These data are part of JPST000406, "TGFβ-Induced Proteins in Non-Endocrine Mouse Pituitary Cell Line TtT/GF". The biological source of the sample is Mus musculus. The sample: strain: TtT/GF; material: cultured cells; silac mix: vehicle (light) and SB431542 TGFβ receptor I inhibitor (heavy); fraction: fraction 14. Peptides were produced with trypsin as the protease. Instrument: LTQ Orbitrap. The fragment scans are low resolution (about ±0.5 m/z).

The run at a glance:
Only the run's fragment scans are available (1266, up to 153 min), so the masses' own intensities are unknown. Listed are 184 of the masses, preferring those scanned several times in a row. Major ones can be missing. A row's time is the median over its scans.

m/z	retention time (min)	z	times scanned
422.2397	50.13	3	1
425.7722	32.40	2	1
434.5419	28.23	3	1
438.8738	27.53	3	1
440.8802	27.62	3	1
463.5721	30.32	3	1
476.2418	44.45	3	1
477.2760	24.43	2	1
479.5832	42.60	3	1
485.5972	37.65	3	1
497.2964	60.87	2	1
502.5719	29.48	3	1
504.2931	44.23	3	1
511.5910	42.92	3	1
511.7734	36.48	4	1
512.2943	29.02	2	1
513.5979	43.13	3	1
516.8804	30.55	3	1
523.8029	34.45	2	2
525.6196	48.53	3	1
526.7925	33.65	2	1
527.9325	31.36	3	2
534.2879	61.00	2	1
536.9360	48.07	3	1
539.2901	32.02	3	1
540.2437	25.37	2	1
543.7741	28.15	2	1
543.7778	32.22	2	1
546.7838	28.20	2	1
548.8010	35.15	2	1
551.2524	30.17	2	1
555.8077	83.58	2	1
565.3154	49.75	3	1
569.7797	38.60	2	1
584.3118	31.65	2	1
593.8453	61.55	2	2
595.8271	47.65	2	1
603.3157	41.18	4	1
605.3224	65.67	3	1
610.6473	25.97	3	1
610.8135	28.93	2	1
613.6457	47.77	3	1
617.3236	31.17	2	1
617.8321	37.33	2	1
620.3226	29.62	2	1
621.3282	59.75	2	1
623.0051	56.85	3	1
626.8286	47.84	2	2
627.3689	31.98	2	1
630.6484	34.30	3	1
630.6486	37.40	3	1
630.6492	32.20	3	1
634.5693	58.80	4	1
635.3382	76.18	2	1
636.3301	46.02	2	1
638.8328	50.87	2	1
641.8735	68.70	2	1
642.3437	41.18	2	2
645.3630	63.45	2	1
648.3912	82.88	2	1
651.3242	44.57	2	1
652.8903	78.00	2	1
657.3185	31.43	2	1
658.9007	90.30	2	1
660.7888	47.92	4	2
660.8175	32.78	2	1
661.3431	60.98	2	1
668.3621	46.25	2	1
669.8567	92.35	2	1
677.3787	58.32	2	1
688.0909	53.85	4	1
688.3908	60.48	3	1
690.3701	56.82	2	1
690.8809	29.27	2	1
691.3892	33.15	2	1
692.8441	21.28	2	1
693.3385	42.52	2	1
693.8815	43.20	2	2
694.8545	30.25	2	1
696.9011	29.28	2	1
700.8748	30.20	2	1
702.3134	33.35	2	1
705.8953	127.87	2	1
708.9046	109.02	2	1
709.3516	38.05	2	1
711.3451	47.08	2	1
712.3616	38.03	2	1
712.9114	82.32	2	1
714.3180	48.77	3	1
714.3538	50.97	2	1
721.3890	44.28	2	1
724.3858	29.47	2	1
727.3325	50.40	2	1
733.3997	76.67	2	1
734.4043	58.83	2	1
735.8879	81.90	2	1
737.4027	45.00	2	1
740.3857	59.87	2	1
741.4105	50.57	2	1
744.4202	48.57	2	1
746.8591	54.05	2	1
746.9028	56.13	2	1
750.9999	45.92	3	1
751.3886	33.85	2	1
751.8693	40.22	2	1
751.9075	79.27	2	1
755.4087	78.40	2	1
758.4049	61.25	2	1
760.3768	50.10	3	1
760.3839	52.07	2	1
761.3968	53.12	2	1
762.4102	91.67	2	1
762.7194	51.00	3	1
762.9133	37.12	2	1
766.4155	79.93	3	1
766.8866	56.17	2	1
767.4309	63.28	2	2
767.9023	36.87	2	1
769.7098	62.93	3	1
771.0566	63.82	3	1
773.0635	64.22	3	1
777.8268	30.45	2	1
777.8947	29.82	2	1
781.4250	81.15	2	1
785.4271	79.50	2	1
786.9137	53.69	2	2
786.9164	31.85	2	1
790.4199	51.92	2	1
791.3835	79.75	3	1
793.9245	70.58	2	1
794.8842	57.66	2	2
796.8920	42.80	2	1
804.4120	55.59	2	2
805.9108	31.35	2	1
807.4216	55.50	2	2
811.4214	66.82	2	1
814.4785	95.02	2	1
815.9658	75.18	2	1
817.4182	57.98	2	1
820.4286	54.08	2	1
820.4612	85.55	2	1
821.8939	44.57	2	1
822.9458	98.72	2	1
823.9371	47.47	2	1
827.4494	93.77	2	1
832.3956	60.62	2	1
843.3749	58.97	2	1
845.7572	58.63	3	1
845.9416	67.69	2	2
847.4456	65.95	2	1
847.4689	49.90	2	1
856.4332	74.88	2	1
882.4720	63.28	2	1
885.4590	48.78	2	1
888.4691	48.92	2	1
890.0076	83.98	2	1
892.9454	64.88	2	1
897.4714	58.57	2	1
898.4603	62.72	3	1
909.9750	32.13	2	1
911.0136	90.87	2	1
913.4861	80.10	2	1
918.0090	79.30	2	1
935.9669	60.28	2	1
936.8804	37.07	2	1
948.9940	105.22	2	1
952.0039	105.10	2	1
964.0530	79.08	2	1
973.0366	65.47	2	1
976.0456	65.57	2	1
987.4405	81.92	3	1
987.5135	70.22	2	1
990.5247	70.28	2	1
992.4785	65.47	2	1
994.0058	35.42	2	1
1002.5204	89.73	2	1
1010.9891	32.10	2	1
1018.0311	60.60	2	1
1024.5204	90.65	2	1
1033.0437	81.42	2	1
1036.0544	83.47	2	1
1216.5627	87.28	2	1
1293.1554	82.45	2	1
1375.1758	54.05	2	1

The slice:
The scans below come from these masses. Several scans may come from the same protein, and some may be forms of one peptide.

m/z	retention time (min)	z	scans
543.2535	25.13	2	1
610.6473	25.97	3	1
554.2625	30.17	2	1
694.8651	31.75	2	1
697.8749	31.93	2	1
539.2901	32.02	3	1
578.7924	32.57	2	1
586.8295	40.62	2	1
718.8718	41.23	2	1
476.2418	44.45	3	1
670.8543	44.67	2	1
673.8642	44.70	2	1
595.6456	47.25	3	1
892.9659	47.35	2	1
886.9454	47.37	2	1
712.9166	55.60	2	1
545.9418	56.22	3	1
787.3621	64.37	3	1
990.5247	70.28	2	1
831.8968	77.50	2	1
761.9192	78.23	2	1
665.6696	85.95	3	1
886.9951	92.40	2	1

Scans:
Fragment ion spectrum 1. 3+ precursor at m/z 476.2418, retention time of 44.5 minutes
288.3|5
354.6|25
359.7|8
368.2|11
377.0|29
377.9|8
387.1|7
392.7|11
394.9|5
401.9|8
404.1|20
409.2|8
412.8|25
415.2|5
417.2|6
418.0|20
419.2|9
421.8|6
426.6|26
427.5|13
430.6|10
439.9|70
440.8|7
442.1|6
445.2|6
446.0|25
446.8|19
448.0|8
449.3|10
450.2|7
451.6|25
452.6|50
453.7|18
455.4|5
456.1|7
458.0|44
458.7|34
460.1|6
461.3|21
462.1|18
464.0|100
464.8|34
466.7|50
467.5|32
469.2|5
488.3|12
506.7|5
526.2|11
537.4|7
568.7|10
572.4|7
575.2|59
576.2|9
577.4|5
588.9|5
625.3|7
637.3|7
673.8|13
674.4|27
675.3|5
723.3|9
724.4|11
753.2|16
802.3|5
Matched peaks:
387.1,y3 +AYK[Label:13C(6)]
488.3,y4 +T
575.2,y5 +S
674.4,y6 +V
802.3,y7 +Q
451.6,y8++ +V
526.2,b4
625.3,b5 +V
753.2,b6 +Q
377.0,b6++
426.6,b7++ +V
368.2,b6-H2O++
461.3,b8-H2O++
576.2,y5 iso1
675.3,y6 iso1
Peptide: SWHDVQVSTAYK[Label:13C(6)]
How sure: confident, 99%
From: a variant or close relative of Tumor protein D54 (Tpd52l2, Q9CYZ2)

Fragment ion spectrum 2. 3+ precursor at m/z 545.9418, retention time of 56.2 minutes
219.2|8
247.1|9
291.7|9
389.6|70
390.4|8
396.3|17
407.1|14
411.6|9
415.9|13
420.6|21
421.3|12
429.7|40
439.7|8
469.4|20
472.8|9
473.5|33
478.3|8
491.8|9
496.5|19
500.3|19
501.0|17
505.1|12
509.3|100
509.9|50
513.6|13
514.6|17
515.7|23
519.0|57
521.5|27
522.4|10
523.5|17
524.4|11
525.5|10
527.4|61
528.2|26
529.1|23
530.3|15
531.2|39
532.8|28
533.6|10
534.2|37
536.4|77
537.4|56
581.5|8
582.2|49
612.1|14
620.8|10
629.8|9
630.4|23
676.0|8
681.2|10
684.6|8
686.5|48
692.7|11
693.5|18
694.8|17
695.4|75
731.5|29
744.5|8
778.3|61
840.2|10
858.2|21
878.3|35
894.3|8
Matched peaks:
396.3,y4
582.2,y5 +W
291.7,y5++
681.2,y6 +V
778.3,y7 +P
389.6,y7++
695.4,y12++
247.1,b2 +FV
858.2,b7
429.7,b7++
478.3,b8++ +P
527.4,b9++ +V
620.8,b10++ +W
219.2,a2
Peptide: FVIHC[Carbamidomethyl]NSPVWGADK[Label:13C(6)]
How sure: confident, 99%
From: Core histone macro-H2A.1 (Macroh2a1, Q9QZQ8)

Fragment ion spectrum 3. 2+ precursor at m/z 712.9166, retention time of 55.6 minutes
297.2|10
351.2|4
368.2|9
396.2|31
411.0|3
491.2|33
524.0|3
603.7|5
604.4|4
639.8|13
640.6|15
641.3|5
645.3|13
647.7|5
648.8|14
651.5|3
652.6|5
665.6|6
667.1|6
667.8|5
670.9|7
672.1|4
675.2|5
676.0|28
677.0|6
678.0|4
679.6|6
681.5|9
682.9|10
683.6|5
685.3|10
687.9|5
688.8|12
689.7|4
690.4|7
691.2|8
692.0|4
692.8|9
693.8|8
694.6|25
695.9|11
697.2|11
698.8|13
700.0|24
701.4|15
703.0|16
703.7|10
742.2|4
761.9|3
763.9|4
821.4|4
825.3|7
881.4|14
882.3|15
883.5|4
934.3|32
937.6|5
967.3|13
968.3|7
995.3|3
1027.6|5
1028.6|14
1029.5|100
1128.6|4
Matched peaks:
491.2,y4
604.4,y5 +I
675.2,y6 +A
1029.5,y9 +PQE
1128.6,y10 +V
648.8,y12++ +PA
297.2,b4
396.2,b5 +V
821.4,b9
934.3,b10 +I
368.2,a5
703.7,prec-H2O++
Peptide: AGPAVPQEAIPLQK[Label:13C(6)]
How sure: confident, 99%
From: Extracellular matrix protein 1 (Ecm1, Q61508)

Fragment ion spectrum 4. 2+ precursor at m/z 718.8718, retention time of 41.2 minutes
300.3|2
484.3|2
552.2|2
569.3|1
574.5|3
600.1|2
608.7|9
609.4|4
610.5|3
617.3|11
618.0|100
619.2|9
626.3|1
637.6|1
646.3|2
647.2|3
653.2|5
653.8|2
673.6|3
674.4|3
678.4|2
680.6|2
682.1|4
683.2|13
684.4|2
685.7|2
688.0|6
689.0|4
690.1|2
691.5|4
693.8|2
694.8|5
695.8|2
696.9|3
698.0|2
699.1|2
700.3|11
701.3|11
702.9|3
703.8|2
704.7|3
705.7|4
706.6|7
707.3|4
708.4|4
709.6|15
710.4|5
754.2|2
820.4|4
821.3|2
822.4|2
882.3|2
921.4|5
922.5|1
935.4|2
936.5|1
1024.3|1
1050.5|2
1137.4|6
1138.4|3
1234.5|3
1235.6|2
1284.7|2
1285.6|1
Matched peaks:
683.2,y7
820.4,y8 +H
921.4,y9 +T
1234.5,y12 +PSE
618.0,y12++
653.2,y13++ +A
617.3,b6
754.2,b7 +H
882.3,b9 +GA
608.7,y12-H2O++
935.4,b10-H2O
709.6,prec-H2O++
821.3,y8 iso1
922.5,y9 iso1
936.5,b10-H2O iso1
1235.6,y12 iso1
Peptide: MAPSETHGAAAIFK[Label:13C(6)]
How sure: confident, 99%
From: Myoferlin (Myof, Q69ZN7)

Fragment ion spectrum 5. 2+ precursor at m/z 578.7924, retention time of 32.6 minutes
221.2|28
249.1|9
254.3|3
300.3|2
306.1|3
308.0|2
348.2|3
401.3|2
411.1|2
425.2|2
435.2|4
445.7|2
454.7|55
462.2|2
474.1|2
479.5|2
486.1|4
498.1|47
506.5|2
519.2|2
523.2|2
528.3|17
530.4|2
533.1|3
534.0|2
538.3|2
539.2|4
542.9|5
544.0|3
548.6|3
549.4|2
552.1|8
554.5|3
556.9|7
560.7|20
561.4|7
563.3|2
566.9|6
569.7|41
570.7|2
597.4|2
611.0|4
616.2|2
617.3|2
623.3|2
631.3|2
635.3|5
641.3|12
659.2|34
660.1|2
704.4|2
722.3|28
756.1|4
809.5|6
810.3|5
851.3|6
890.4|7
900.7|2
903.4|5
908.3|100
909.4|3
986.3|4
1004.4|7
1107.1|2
Matched peaks:
498.1,y4
635.3,y5 +H
722.3,y6 +S
851.3,y7 +E
908.3,y8 +G
454.7,y8++
528.3,y9++ +F
249.1,b2 +TF
306.1,b3 +G
435.2,b4 +E
659.2,b6 +SH
756.1,b7 +P
903.4,b8 +F
1004.4,b9 +T
890.4,y8-H2O
641.3,b6-H2O
986.3,b9-H2O
221.2,a2
569.7,prec-H2O++
660.1,b6 iso1
909.4,y8 iso1
Peptide: TFGESHPFTK[Label:13C(6)]
How sure: confident, 99%
From: Leukotriene A-4 hydrolase (Lta4h, P24527)

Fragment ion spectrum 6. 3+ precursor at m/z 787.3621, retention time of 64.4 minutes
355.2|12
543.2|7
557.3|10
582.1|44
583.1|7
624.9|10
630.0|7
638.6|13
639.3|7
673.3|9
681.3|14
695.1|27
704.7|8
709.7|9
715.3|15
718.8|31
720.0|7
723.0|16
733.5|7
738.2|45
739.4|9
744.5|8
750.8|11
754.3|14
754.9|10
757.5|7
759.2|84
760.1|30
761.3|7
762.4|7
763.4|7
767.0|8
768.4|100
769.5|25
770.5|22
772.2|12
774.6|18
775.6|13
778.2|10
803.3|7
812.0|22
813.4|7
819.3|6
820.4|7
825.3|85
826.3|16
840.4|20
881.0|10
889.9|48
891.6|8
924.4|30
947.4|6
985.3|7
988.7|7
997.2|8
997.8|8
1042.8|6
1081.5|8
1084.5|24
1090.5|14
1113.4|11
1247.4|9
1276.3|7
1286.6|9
Matched peaks:
582.1,y4
681.3,y5 +V
738.2,y6 +G
825.3,y7 +S
924.4,y8 +V
1084.5,y9 +C[Carbamidomethyl]
1247.4,y10 +Y
759.2,b7
985.3,b9 +PE
1113.4,b10 +Q
557.3,b10++
1276.3,b11 +Y
638.6,b11++
718.8,b12++ +C[Carbamidomethyl]
768.4,b13++ +V
812.0,b14++ +S
840.4,b15++ +G
889.9,b16++ +V
997.8,b18++ +NT
1090.5,b19++ +W
709.7,b12-H2O++
881.0,b16-H2O++
1081.5,b19-H2O++
583.1,y4 iso1
739.4,y6 iso1
760.1,b7 iso1
826.3,y7 iso1
Peptide: FGSHC[Carbamidomethyl]GIPEQYC[Carbamidomethyl]VSGVNTWR[Label:13C(6)]
How sure: confident, 99%
From: Myoferlin (Myof, Q69ZN7)

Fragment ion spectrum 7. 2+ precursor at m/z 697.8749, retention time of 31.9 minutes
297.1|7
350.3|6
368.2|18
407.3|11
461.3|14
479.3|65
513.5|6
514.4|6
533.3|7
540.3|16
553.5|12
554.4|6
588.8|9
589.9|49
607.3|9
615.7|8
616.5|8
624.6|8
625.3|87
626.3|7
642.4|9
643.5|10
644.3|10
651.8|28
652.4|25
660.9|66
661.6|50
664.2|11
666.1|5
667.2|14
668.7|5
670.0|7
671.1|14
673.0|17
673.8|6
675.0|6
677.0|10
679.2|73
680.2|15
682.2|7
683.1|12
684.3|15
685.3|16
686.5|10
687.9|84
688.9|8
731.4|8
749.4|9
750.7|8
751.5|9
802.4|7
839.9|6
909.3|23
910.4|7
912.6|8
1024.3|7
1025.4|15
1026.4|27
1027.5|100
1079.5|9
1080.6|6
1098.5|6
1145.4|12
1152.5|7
Matched peaks:
731.4,y7
802.4,y8 +A
1027.5,y11 +PGA
1098.5,y12 +A
297.1,b4
368.2,b5 +A
664.2,b9
751.5,b10 +S
1145.4,b14
1152.5,y13-NH3
350.3,b5-H2O
Peptide: GPAAAPGAASPPAEPK[Label:13C(6)]
How sure: possible, 45%
Could also be: something else, possible, 55%
From: Ubiquilin-2 (Ubqln2, Q9QZM0), if the peptide is right

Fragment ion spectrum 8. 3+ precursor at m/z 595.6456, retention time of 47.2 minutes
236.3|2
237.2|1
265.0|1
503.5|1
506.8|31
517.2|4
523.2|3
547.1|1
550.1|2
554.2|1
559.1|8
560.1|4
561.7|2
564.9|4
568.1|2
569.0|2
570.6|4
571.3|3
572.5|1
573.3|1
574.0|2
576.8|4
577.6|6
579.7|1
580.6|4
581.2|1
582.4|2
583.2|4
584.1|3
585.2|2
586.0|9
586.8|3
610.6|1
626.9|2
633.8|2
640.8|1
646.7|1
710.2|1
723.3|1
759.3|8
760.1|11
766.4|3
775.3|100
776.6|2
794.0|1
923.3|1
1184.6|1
Matched peaks:
775.3,y14++
236.3,b2 +TK[Label:13C(6)]
766.4,y14-H2O++
Peptide: TK[Label:13C(6)]PADMVIEAYGHGQR[Label:13C(6)]
How sure: confident, 99%
From: Pyridoxal phosphate homeostasis protein (Plpbp, Q9Z2Y8)

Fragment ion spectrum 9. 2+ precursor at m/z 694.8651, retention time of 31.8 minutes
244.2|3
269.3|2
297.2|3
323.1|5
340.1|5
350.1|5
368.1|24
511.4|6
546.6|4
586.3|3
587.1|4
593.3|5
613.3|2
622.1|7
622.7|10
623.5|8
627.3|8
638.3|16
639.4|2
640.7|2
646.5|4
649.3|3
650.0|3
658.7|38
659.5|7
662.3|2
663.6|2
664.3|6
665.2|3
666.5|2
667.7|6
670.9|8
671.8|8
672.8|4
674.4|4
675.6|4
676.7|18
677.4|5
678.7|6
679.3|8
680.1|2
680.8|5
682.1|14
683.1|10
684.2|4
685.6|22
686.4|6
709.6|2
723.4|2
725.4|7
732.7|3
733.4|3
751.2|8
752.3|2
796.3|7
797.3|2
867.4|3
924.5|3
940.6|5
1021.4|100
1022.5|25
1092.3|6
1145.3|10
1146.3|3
Matched peaks:
244.2,y2 +PK
638.3,y6
725.4,y7 +S
796.3,y8 +A
867.4,y9 +A
924.5,y10 +G
1021.4,y11 +P
368.1,b5
593.3,b8 +PGA
664.3,b9 +A
751.2,b10 +S
350.1,b5-H2O
340.1,a5
685.6,prec-H2O++
639.4,y6 iso1
752.3,b10 iso1
797.3,y8 iso1
1022.5,y11 iso1
Peptide: GPAAAPGAASPPAEPK
How sure: confident, 99%
From: Ubiquilin-2 (Ubqln2, Q9QZM0)

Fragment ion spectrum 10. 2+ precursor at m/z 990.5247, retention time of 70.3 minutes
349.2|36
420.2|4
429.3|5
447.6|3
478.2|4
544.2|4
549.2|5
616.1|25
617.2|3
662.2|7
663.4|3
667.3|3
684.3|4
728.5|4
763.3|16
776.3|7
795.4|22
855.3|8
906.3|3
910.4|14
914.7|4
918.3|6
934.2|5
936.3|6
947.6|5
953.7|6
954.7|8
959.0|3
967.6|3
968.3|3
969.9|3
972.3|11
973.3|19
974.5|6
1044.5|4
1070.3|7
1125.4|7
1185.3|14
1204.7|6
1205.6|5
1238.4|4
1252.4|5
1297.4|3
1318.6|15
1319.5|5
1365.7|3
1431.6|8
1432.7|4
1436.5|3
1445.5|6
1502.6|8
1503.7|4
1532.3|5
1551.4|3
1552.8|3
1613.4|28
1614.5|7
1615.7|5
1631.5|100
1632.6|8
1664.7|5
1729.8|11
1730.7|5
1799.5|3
Matched peaks:
544.2,y4
1044.5,y9
1318.6,y11 +NC[Carbamidomethyl]
1431.6,y12 +L
1502.6,y13 +A
1729.8,y15 +NL
478.2,b4
549.2,b5 +A
662.2,b6 +L
776.3,b7 +N
936.3,b8 +C[Carbamidomethyl]
1252.4,b11 +STQ
1436.5,b13 +LA
1664.7,b15 +DL
918.3,b8-H2O
1319.5,y11 iso1
1432.7,y12 iso1
1503.7,y13 iso1
1730.7,y15 iso1
Peptide: IHNLALNC[Carbamidomethyl]STQLADLYK[Label:13C(6)]
How sure: confident, 99%
From: SEC24 homolog D, COPII coat complex component (Sec24d, Q6NXL1)

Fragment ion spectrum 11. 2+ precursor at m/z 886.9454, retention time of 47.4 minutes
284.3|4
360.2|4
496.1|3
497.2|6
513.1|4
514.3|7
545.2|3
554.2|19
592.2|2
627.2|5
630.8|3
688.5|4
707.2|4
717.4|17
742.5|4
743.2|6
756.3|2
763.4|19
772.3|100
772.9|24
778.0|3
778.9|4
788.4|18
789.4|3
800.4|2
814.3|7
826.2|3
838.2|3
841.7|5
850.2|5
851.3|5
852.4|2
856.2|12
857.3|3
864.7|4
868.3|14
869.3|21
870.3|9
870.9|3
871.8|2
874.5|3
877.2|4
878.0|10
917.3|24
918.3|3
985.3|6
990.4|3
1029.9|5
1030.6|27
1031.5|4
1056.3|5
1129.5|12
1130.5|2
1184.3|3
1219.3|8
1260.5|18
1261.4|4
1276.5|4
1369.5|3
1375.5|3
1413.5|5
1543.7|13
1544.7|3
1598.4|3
Matched peaks:
360.2,y3 +GQR
497.2,y4 +H
554.2,y5 +G
717.4,y6 +Y
788.4,y7 +A
917.3,y8 +E
1030.6,y9 +I
1129.5,y10 +V
1260.5,y11 +M
630.8,y11++
1375.5,y12 +D
1543.7,y14 +PA
772.3,y14++
513.1,b5
743.2,b7 +MV
856.2,b8 +I
985.3,b9 +E
1056.3,b10 +A
1219.3,b11 +Y
1276.5,b12 +G
1413.5,b13 +H
763.4,y14-H2O++
496.1,b5-NH3
627.2,b6-NH3
878.0,prec-H2O++
789.4,y7 iso1
857.3,b8 iso1
918.3,y8 iso1
1031.5,y9 iso1
1130.5,y10 iso1
1261.4,y11 iso1
1544.7,y14 iso1
Peptide: TKPADMVIEAYGHGQR
How sure: confident, 99%
From: Pyridoxal phosphate homeostasis protein (Plpbp, Q9Z2Y8)

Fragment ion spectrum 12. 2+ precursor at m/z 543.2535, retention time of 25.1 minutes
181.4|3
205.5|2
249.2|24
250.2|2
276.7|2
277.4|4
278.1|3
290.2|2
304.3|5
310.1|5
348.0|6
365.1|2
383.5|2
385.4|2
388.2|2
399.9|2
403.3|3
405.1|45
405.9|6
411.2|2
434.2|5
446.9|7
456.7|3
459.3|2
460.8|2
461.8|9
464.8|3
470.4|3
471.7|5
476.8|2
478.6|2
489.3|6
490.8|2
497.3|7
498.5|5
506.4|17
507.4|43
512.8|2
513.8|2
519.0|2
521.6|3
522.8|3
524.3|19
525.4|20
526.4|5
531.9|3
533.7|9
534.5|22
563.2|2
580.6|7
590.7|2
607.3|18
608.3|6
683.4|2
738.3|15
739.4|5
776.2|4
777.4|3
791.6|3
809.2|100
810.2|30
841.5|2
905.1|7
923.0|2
Matched peaks:
310.1,y2 +ER[Label:13C(6)]
607.3,y4 +C[Carbamidomethyl]H
738.3,y5 +M
809.2,y6 +A
405.1,y6++
461.8,y7++ +I
348.0,b3 +YIA
776.2,b6 +MC[Carbamidomethyl]H
249.2,a2
608.3,y4 iso1
739.4,y5 iso1
810.2,y6 iso1
Peptide: YIAMC[Carbamidomethyl]HER[Label:13C(6)]
How sure: confident, 99%
From: DNA replication licensing factor MCM7 (Mcm7, Q61881)

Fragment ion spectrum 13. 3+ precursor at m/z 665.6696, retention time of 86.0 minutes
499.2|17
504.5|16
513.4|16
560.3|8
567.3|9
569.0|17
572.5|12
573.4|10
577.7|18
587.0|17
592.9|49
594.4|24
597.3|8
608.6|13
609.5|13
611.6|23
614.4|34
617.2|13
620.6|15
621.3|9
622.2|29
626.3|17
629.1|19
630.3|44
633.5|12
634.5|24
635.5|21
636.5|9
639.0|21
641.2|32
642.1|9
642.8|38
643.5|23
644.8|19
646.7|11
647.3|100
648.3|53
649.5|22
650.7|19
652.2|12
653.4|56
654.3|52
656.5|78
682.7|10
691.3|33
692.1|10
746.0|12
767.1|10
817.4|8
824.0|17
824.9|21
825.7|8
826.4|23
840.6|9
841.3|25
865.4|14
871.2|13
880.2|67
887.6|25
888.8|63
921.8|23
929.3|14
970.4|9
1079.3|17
Matched peaks:
614.4,y5
970.4,y8 +ENL
824.9,y13++
888.8,y14++ +Q
647.3,b5
513.4,b8++ +HQL
691.3,b11++ +ENL
865.4,b14++ +SNF
648.3,b5 iso1
Peptide: SMQNWHQLENLSNFIK[Label:13C(6)]
How sure: confident, 99%
From: Calponin-2 (Cnn2, Q08093)

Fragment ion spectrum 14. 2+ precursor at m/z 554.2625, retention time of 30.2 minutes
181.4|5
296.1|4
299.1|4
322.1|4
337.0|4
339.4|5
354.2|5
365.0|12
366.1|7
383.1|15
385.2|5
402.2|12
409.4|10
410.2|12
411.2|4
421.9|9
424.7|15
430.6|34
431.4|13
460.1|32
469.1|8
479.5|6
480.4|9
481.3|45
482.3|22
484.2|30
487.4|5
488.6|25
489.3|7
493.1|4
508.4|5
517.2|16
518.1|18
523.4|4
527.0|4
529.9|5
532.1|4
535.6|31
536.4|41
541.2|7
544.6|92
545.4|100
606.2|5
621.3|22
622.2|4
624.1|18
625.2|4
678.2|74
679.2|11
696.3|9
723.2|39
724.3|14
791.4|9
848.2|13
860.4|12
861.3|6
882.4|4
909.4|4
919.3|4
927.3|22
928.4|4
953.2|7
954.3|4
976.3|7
Matched peaks:
296.1,y2 +DR[Label:13C(6)]
484.2,y4 +GM
621.3,y5 +H
678.2,y6 +G
791.4,y7 +L
848.2,y8 +G
424.7,y8++
919.3,y9 +A
460.1,y9++
976.3,y10 +G
488.6,y10++
624.1,b7
927.3,b10 +GMD
410.2,y3-NH3
299.1,b4-H2O
469.1,b6-H2O
606.2,b7-H2O
909.4,b10-H2O
545.4,prec-H2O++
411.2,y3-NH3 iso1
622.2,y5 iso1
625.2,b7 iso1
679.2,y6 iso1
928.4,b10 iso1
Peptide: MGAGLGHGMDR[Label:13C(6)]
How sure: confident, 99%
From: Heterogeneous nuclear ribonucleoprotein M (Hnrnpm, Q9D0E1)

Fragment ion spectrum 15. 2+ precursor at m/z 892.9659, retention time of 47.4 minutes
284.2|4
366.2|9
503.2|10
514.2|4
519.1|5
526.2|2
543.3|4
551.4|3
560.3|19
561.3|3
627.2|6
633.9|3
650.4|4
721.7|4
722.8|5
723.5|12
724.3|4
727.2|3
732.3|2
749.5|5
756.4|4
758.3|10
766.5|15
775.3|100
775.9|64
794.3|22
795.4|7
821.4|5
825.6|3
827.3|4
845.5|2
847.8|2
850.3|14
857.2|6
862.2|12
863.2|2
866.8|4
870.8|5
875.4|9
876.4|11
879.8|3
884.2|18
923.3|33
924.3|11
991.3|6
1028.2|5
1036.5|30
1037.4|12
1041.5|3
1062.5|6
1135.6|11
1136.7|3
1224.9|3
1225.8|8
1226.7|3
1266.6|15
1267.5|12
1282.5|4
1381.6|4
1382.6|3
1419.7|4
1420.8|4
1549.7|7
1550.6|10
Matched peaks:
366.2,y3 +GQR[Label:13C(6)]
503.2,y4 +H
560.3,y5 +G
723.5,y6 +Y
794.3,y7 +A
923.3,y8 +E
1036.5,y9 +I
1135.6,y10 +V
1266.6,y11 +M
633.9,y11++
1381.6,y12 +D
1549.7,y14 +PA
775.3,y14++
650.4,b6
749.5,b7 +V
991.3,b9 +IE
1062.5,b10 +A
1282.5,b12 +YG
1419.7,b13 +H
543.3,y5-NH3
766.5,y14-H2O++
732.3,b7-NH3
845.5,b8-NH3
884.2,prec-H2O++
561.3,y5 iso1
724.3,y6 iso1
795.4,y7 iso1
924.3,y8 iso1
1037.4,y9 iso1
1136.7,y10 iso1
1267.5,y11 iso1
1382.6,y12 iso1
1420.8,b13 iso1
Peptide: TK[Label:13C(6)]PADMVIEAYGHGQR[Label:13C(6)]
How sure: confident, 99%
From: Pyridoxal phosphate homeostasis protein (Plpbp, Q9Z2Y8)

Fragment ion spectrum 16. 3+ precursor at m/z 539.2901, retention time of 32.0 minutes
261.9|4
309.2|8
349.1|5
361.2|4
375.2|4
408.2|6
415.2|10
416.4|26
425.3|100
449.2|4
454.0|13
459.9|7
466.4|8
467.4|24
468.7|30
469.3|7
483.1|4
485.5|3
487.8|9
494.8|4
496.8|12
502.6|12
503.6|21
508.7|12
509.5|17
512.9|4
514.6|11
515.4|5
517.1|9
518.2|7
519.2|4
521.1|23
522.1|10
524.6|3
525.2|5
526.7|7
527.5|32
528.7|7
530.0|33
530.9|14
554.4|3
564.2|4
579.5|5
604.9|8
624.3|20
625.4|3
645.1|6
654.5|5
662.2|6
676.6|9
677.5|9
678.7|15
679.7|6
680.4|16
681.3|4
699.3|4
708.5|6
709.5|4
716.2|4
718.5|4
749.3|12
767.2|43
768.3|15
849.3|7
Matched peaks:
309.2,y2 +QR[Label:13C(6)]
408.2,y3 +V
624.3,y5 +DT
849.3,y7 +PQ
425.3,y7++
468.7,y8++ +S
708.5,y13++
680.4,b7
767.2,b8 +S
496.8,b10++ +PQ
554.4,b11++ +D
604.9,b12++ +T
718.5,b14++ +VQ
416.4,y7-H2O++
487.8,b10-H2O++
509.5,y4 or y9-H2O++
625.4,y5 iso1
681.3,b7 iso1
768.3,b8 iso1
Peptide: TVGHSVVSPQDTVQR[Label:13C(6)]
How sure: confident, 99%
From: Phosphomannomutase 1 (Pmm1, O35621)

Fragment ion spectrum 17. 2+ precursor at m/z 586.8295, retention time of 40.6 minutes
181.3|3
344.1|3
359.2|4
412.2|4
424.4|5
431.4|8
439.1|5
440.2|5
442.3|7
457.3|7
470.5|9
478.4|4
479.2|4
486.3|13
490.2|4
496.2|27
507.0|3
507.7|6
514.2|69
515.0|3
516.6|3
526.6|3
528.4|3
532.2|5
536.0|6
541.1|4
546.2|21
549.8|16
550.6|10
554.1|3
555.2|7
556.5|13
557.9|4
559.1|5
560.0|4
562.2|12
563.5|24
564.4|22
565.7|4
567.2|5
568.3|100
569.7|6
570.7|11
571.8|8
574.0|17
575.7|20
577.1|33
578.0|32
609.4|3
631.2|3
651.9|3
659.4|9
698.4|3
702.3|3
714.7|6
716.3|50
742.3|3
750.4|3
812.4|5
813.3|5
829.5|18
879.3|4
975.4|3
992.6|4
Matched peaks:
431.4,y3 +HLR[Label:13C(6)]
546.2,y4 +D
659.4,y5 +L
716.3,y6 +G
829.5,y7 +L
344.1,b4
457.3,b5 +L
514.2,b6 +G
742.3,b8 +LD
879.3,b9 +H
992.6,b10 +L
698.4,y6-H2O
812.4,y7-NH3
470.5,y8-H2O++
439.1,b5-H2O
496.2,b6-H2O
609.4,b7-H2O
975.4,b10-NH3
486.3,a6
515.0,b6 iso1
Peptide: TGGQLGLDHLR[Label:13C(6)]
How sure: confident, 99%
From: Rab3 GTPase-activating protein catalytic subunit (Rab3gap1, Q80UJ7)

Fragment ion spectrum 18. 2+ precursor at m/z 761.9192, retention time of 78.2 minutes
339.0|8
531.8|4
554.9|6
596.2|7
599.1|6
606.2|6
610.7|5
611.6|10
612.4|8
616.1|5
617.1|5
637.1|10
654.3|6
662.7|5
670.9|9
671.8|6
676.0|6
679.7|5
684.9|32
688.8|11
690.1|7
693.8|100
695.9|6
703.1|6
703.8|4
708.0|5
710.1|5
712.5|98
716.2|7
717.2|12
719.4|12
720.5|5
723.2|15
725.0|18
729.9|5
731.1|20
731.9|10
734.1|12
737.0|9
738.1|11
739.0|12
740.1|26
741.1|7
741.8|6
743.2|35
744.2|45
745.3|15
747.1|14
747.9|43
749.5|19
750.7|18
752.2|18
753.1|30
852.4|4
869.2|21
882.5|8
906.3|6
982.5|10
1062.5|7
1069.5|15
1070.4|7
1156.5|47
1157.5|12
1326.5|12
Matched peaks:
740.1,y7
869.2,y8 +E
982.5,y9 +I
1069.5,y10 +S
1156.5,y11 +S
1326.5,y13 +GI
712.5,y14++ +P
654.3,b7
723.2,y7-NH3
852.4,y8-NH3
339.0,a4
753.1,prec-H2O++
741.1,y7 iso1
1070.4,y10 iso1
1157.5,y11 iso1
Peptide: VPGISSIEQGMTGLK[Label:13C(6)]
How sure: confident, 99%
From: YTH domain-containing family protein 3 (Ythdf3, Q8BYK6)

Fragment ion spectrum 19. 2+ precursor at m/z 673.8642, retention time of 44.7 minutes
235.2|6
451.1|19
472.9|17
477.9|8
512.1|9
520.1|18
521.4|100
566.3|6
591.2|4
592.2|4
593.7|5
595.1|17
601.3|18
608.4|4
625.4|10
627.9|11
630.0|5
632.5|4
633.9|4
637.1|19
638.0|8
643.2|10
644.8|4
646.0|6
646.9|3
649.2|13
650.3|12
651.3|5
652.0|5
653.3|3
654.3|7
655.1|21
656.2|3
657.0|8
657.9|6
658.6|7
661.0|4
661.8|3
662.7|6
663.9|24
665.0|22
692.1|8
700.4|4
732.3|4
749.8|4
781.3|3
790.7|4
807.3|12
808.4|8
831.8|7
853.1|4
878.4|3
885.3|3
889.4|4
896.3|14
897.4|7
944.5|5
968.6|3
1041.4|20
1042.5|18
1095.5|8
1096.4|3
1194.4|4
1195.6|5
Matched peaks:
451.1,y4
566.3,y5 +D
807.3,y7 +LQ
472.9,y8++ +H
1041.4,y9 +P
521.4,y9++
653.3,b6
781.3,b7 +Q
896.3,b8 +D
1095.5,b10 +AQ
1194.4,b11 +V
512.1,a5 or y9-H2O++
808.4,y7 iso1
897.4,b8 iso1
1096.4,b10 iso1
Peptide: SAFPHLQDAQVK[Label:13C(6)]
How sure: confident, 99%
From: Exportin-1 (Xpo1, Q6P5F9)

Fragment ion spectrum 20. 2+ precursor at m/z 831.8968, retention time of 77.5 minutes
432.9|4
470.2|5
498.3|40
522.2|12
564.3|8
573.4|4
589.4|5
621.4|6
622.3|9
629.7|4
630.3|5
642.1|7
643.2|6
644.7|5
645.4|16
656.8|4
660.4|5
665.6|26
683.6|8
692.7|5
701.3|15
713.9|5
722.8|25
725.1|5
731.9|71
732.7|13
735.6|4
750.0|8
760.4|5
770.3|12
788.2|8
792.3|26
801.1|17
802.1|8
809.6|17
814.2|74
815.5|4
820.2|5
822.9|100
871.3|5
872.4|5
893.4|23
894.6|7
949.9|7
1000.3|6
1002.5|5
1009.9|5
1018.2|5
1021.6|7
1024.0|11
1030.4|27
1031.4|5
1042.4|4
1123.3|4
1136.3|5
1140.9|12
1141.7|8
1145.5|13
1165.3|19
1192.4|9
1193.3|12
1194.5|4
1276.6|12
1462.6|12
Matched peaks:
498.3,y4
645.4,y5 +F
792.3,y6 +F
893.4,y7 +T
1030.4,y8 +H
1145.5,y9 +D
573.4,y9++
1276.6,y10 +M
1462.6,y11 +W
731.9,y11++
770.3,b6
871.3,b7 +T
1165.3,b9 +FF
722.8,y11-H2O++
1000.3,b8-H2O
822.9,prec-H2O++
1031.4,y8 iso1
Peptide: TVWMDHTFFPGYR[Label:13C(6)]
How sure: confident, 99%
From: Xanthine dehydrogenase/oxidase (Xdh, Q00519)

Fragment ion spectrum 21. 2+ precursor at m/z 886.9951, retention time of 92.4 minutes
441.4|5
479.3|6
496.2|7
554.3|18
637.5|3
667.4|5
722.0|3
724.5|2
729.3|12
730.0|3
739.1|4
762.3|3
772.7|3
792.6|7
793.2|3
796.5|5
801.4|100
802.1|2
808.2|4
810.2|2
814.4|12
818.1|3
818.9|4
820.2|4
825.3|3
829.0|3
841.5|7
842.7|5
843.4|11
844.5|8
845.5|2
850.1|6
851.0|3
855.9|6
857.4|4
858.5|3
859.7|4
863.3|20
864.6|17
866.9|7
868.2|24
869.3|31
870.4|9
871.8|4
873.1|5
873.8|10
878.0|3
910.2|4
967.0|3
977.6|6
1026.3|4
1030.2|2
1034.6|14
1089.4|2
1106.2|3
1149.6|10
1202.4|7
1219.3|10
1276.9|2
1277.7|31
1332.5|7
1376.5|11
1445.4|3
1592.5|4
Matched peaks:
554.3,y4
667.4,y5 +I
863.3,y7 +PV
977.6,y8 +N
1034.6,y9 +G
1149.6,y10 +D
1277.7,y11 +Q
801.4,y14++ +PQV
496.2,b5
739.1,b7 +QD
910.2,b9 +GN
1332.5,b13
1089.4,b11-NH3
1202.4,b12-NH3
878.0,prec-H2O++
Peptide: GNPQVQDGNPVILLFR[Label:13C(6)]
How sure: confident, 99%
From: Aladin (Aaas, P58742)

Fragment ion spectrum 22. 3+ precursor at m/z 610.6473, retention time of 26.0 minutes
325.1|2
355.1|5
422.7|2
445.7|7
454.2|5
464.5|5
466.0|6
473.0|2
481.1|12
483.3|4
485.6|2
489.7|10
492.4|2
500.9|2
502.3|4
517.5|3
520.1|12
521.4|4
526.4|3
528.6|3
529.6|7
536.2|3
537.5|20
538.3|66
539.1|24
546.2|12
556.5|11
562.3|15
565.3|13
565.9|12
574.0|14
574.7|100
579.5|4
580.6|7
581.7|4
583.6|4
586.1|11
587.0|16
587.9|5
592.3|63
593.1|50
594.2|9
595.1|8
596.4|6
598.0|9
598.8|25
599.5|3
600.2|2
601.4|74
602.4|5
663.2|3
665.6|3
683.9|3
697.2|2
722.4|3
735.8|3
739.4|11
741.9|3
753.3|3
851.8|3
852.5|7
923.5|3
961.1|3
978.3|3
Matched peaks:
325.1,y3 +TAK[Label:13C(6)]
483.3,y5 +SA
739.4,y7 +QQ
852.5,y8 +L
923.5,y9 +A
526.4,y10++ +Q
489.7,b8++
546.2,b9++ +L
537.5,b9-H2O++
601.4,b10-H2O++
Peptide: QQHQEQQALQQSATAK[Label:13C(6)]
How sure: likely, 80%
Could also be: something else, unlikely, 20%
From: Early endosome antigen 1 (Eea1, Q8BL66), if the peptide is right

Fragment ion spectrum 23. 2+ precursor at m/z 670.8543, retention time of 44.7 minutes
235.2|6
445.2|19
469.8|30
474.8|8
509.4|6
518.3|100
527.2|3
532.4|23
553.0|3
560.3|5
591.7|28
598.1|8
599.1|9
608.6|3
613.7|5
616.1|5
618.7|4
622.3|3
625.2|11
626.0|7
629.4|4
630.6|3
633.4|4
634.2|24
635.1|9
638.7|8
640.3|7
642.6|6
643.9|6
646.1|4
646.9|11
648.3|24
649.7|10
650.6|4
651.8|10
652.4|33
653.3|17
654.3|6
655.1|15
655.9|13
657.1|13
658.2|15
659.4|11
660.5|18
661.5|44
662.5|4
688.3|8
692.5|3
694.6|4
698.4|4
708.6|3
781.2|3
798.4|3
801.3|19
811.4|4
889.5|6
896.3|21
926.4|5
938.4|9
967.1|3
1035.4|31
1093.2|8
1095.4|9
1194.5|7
Compared with scan 19, this peptide measures about 6.02 Da lighter. Recurring here: that scan's b7, b8, b10 and b11. Shifted by that mass, divided by the ion's charge: that scan's y4 to 445.2, y5 to 560.3, y7 to 801.3, y8++ to 469.8, y9 to 1035.4.
Matched peaks:
445.2,y4
560.3,y5 +D
688.3,y6 +Q
801.3,y7 +L
938.4,y8 +H
469.8,y8++
1035.4,y9 +P
518.3,y9++
591.7,y10++ +F
781.2,b7
896.3,b8 +D
1095.4,b10 +AQ
1194.5,b11 +V
625.2,a6
661.5,prec-H2O++
Peptide: SAFPHLQDAQVK
How sure: confident, 99%
From: Exportin-1 (Xpo1, Q6P5F9)

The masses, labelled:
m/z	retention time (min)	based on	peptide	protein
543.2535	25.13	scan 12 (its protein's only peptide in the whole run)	YIAMC[Carbamidomethyl]HER[Label:13C(6)]	Mcm7 (rests on one peptide)
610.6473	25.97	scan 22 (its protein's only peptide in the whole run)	QQHQEQQALQQSATAK[Label:13C(6)] (uncertain)	Eea1, if the peptide is right (rests on one peptide)
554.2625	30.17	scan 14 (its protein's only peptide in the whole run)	MGAGLGHGMDR[Label:13C(6)]	Hnrnpm (rests on one peptide)
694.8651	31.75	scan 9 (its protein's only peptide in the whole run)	GPAAAPGAASPPAEPK	Ubqln2 (rests on one peptide)
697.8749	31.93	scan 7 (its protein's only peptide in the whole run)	GPAAAPGAASPPAEPK[Label:13C(6)] (only a guess)	Ubqln2, if the peptide is right (rests on one peptide)
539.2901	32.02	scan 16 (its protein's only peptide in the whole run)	TVGHSVVSPQDTVQR[Label:13C(6)]	Pmm1 (rests on one peptide)
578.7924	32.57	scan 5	TFGESHPFTK[Label:13C(6)]	Lta4h
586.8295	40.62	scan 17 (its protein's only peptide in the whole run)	TGGQLGLDHLR[Label:13C(6)]	Rab3gap1 (rests on one peptide)
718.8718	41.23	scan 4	MAPSETHGAAAIFK[Label:13C(6)]	Myof
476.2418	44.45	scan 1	SWHDVQVSTAYK[Label:13C(6)]	a variant or close relative of Tpd52l2
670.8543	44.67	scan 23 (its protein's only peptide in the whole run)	SAFPHLQDAQVK	Xpo1 (rests on one peptide)
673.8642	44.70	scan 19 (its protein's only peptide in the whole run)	SAFPHLQDAQVK[Label:13C(6)]	Xpo1 (rests on one peptide)
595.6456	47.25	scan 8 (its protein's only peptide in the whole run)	TK[Label:13C(6)]PADMVIEAYGHGQR[Label:13C(6)]	Plpbp (rests on one peptide)
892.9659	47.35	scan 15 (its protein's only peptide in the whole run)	TK[Label:13C(6)]PADMVIEAYGHGQR[Label:13C(6)]	Plpbp (rests on one peptide)
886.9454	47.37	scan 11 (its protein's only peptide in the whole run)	TKPADMVIEAYGHGQR	Plpbp (rests on one peptide)
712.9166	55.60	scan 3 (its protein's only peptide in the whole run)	AGPAVPQEAIPLQK[Label:13C(6)]	Ecm1 (rests on one peptide)
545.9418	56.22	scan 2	FVIHC[Carbamidomethyl]NSPVWGADK[Label:13C(6)]	Macroh2a1
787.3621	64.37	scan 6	FGSHC[Carbamidomethyl]GIPEQYC[Carbamidomethyl]VSGVNTWR[Label:13C(6)]	Myof
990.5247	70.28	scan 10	IHNLALNC[Carbamidomethyl]STQLADLYK[Label:13C(6)]	Sec24d
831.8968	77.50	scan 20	TVWMDHTFFPGYR[Label:13C(6)]	Xdh
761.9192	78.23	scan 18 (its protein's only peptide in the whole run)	VPGISSIEQGMTGLK[Label:13C(6)]	Ythdf3 (rests on one peptide)
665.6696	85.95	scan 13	SMQNWHQLENLSNFIK[Label:13C(6)]	Cnn2
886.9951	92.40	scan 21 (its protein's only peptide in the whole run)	GNPQVQDGNPVILLFR[Label:13C(6)]	Aaas (rests on one peptide)

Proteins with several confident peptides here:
- Scans 4 and 6: 2 peptides of Myoferlin (Myof, Q69ZN7). These scans cover residues 1067-1080 and 1636-1655 of its 2048 residues.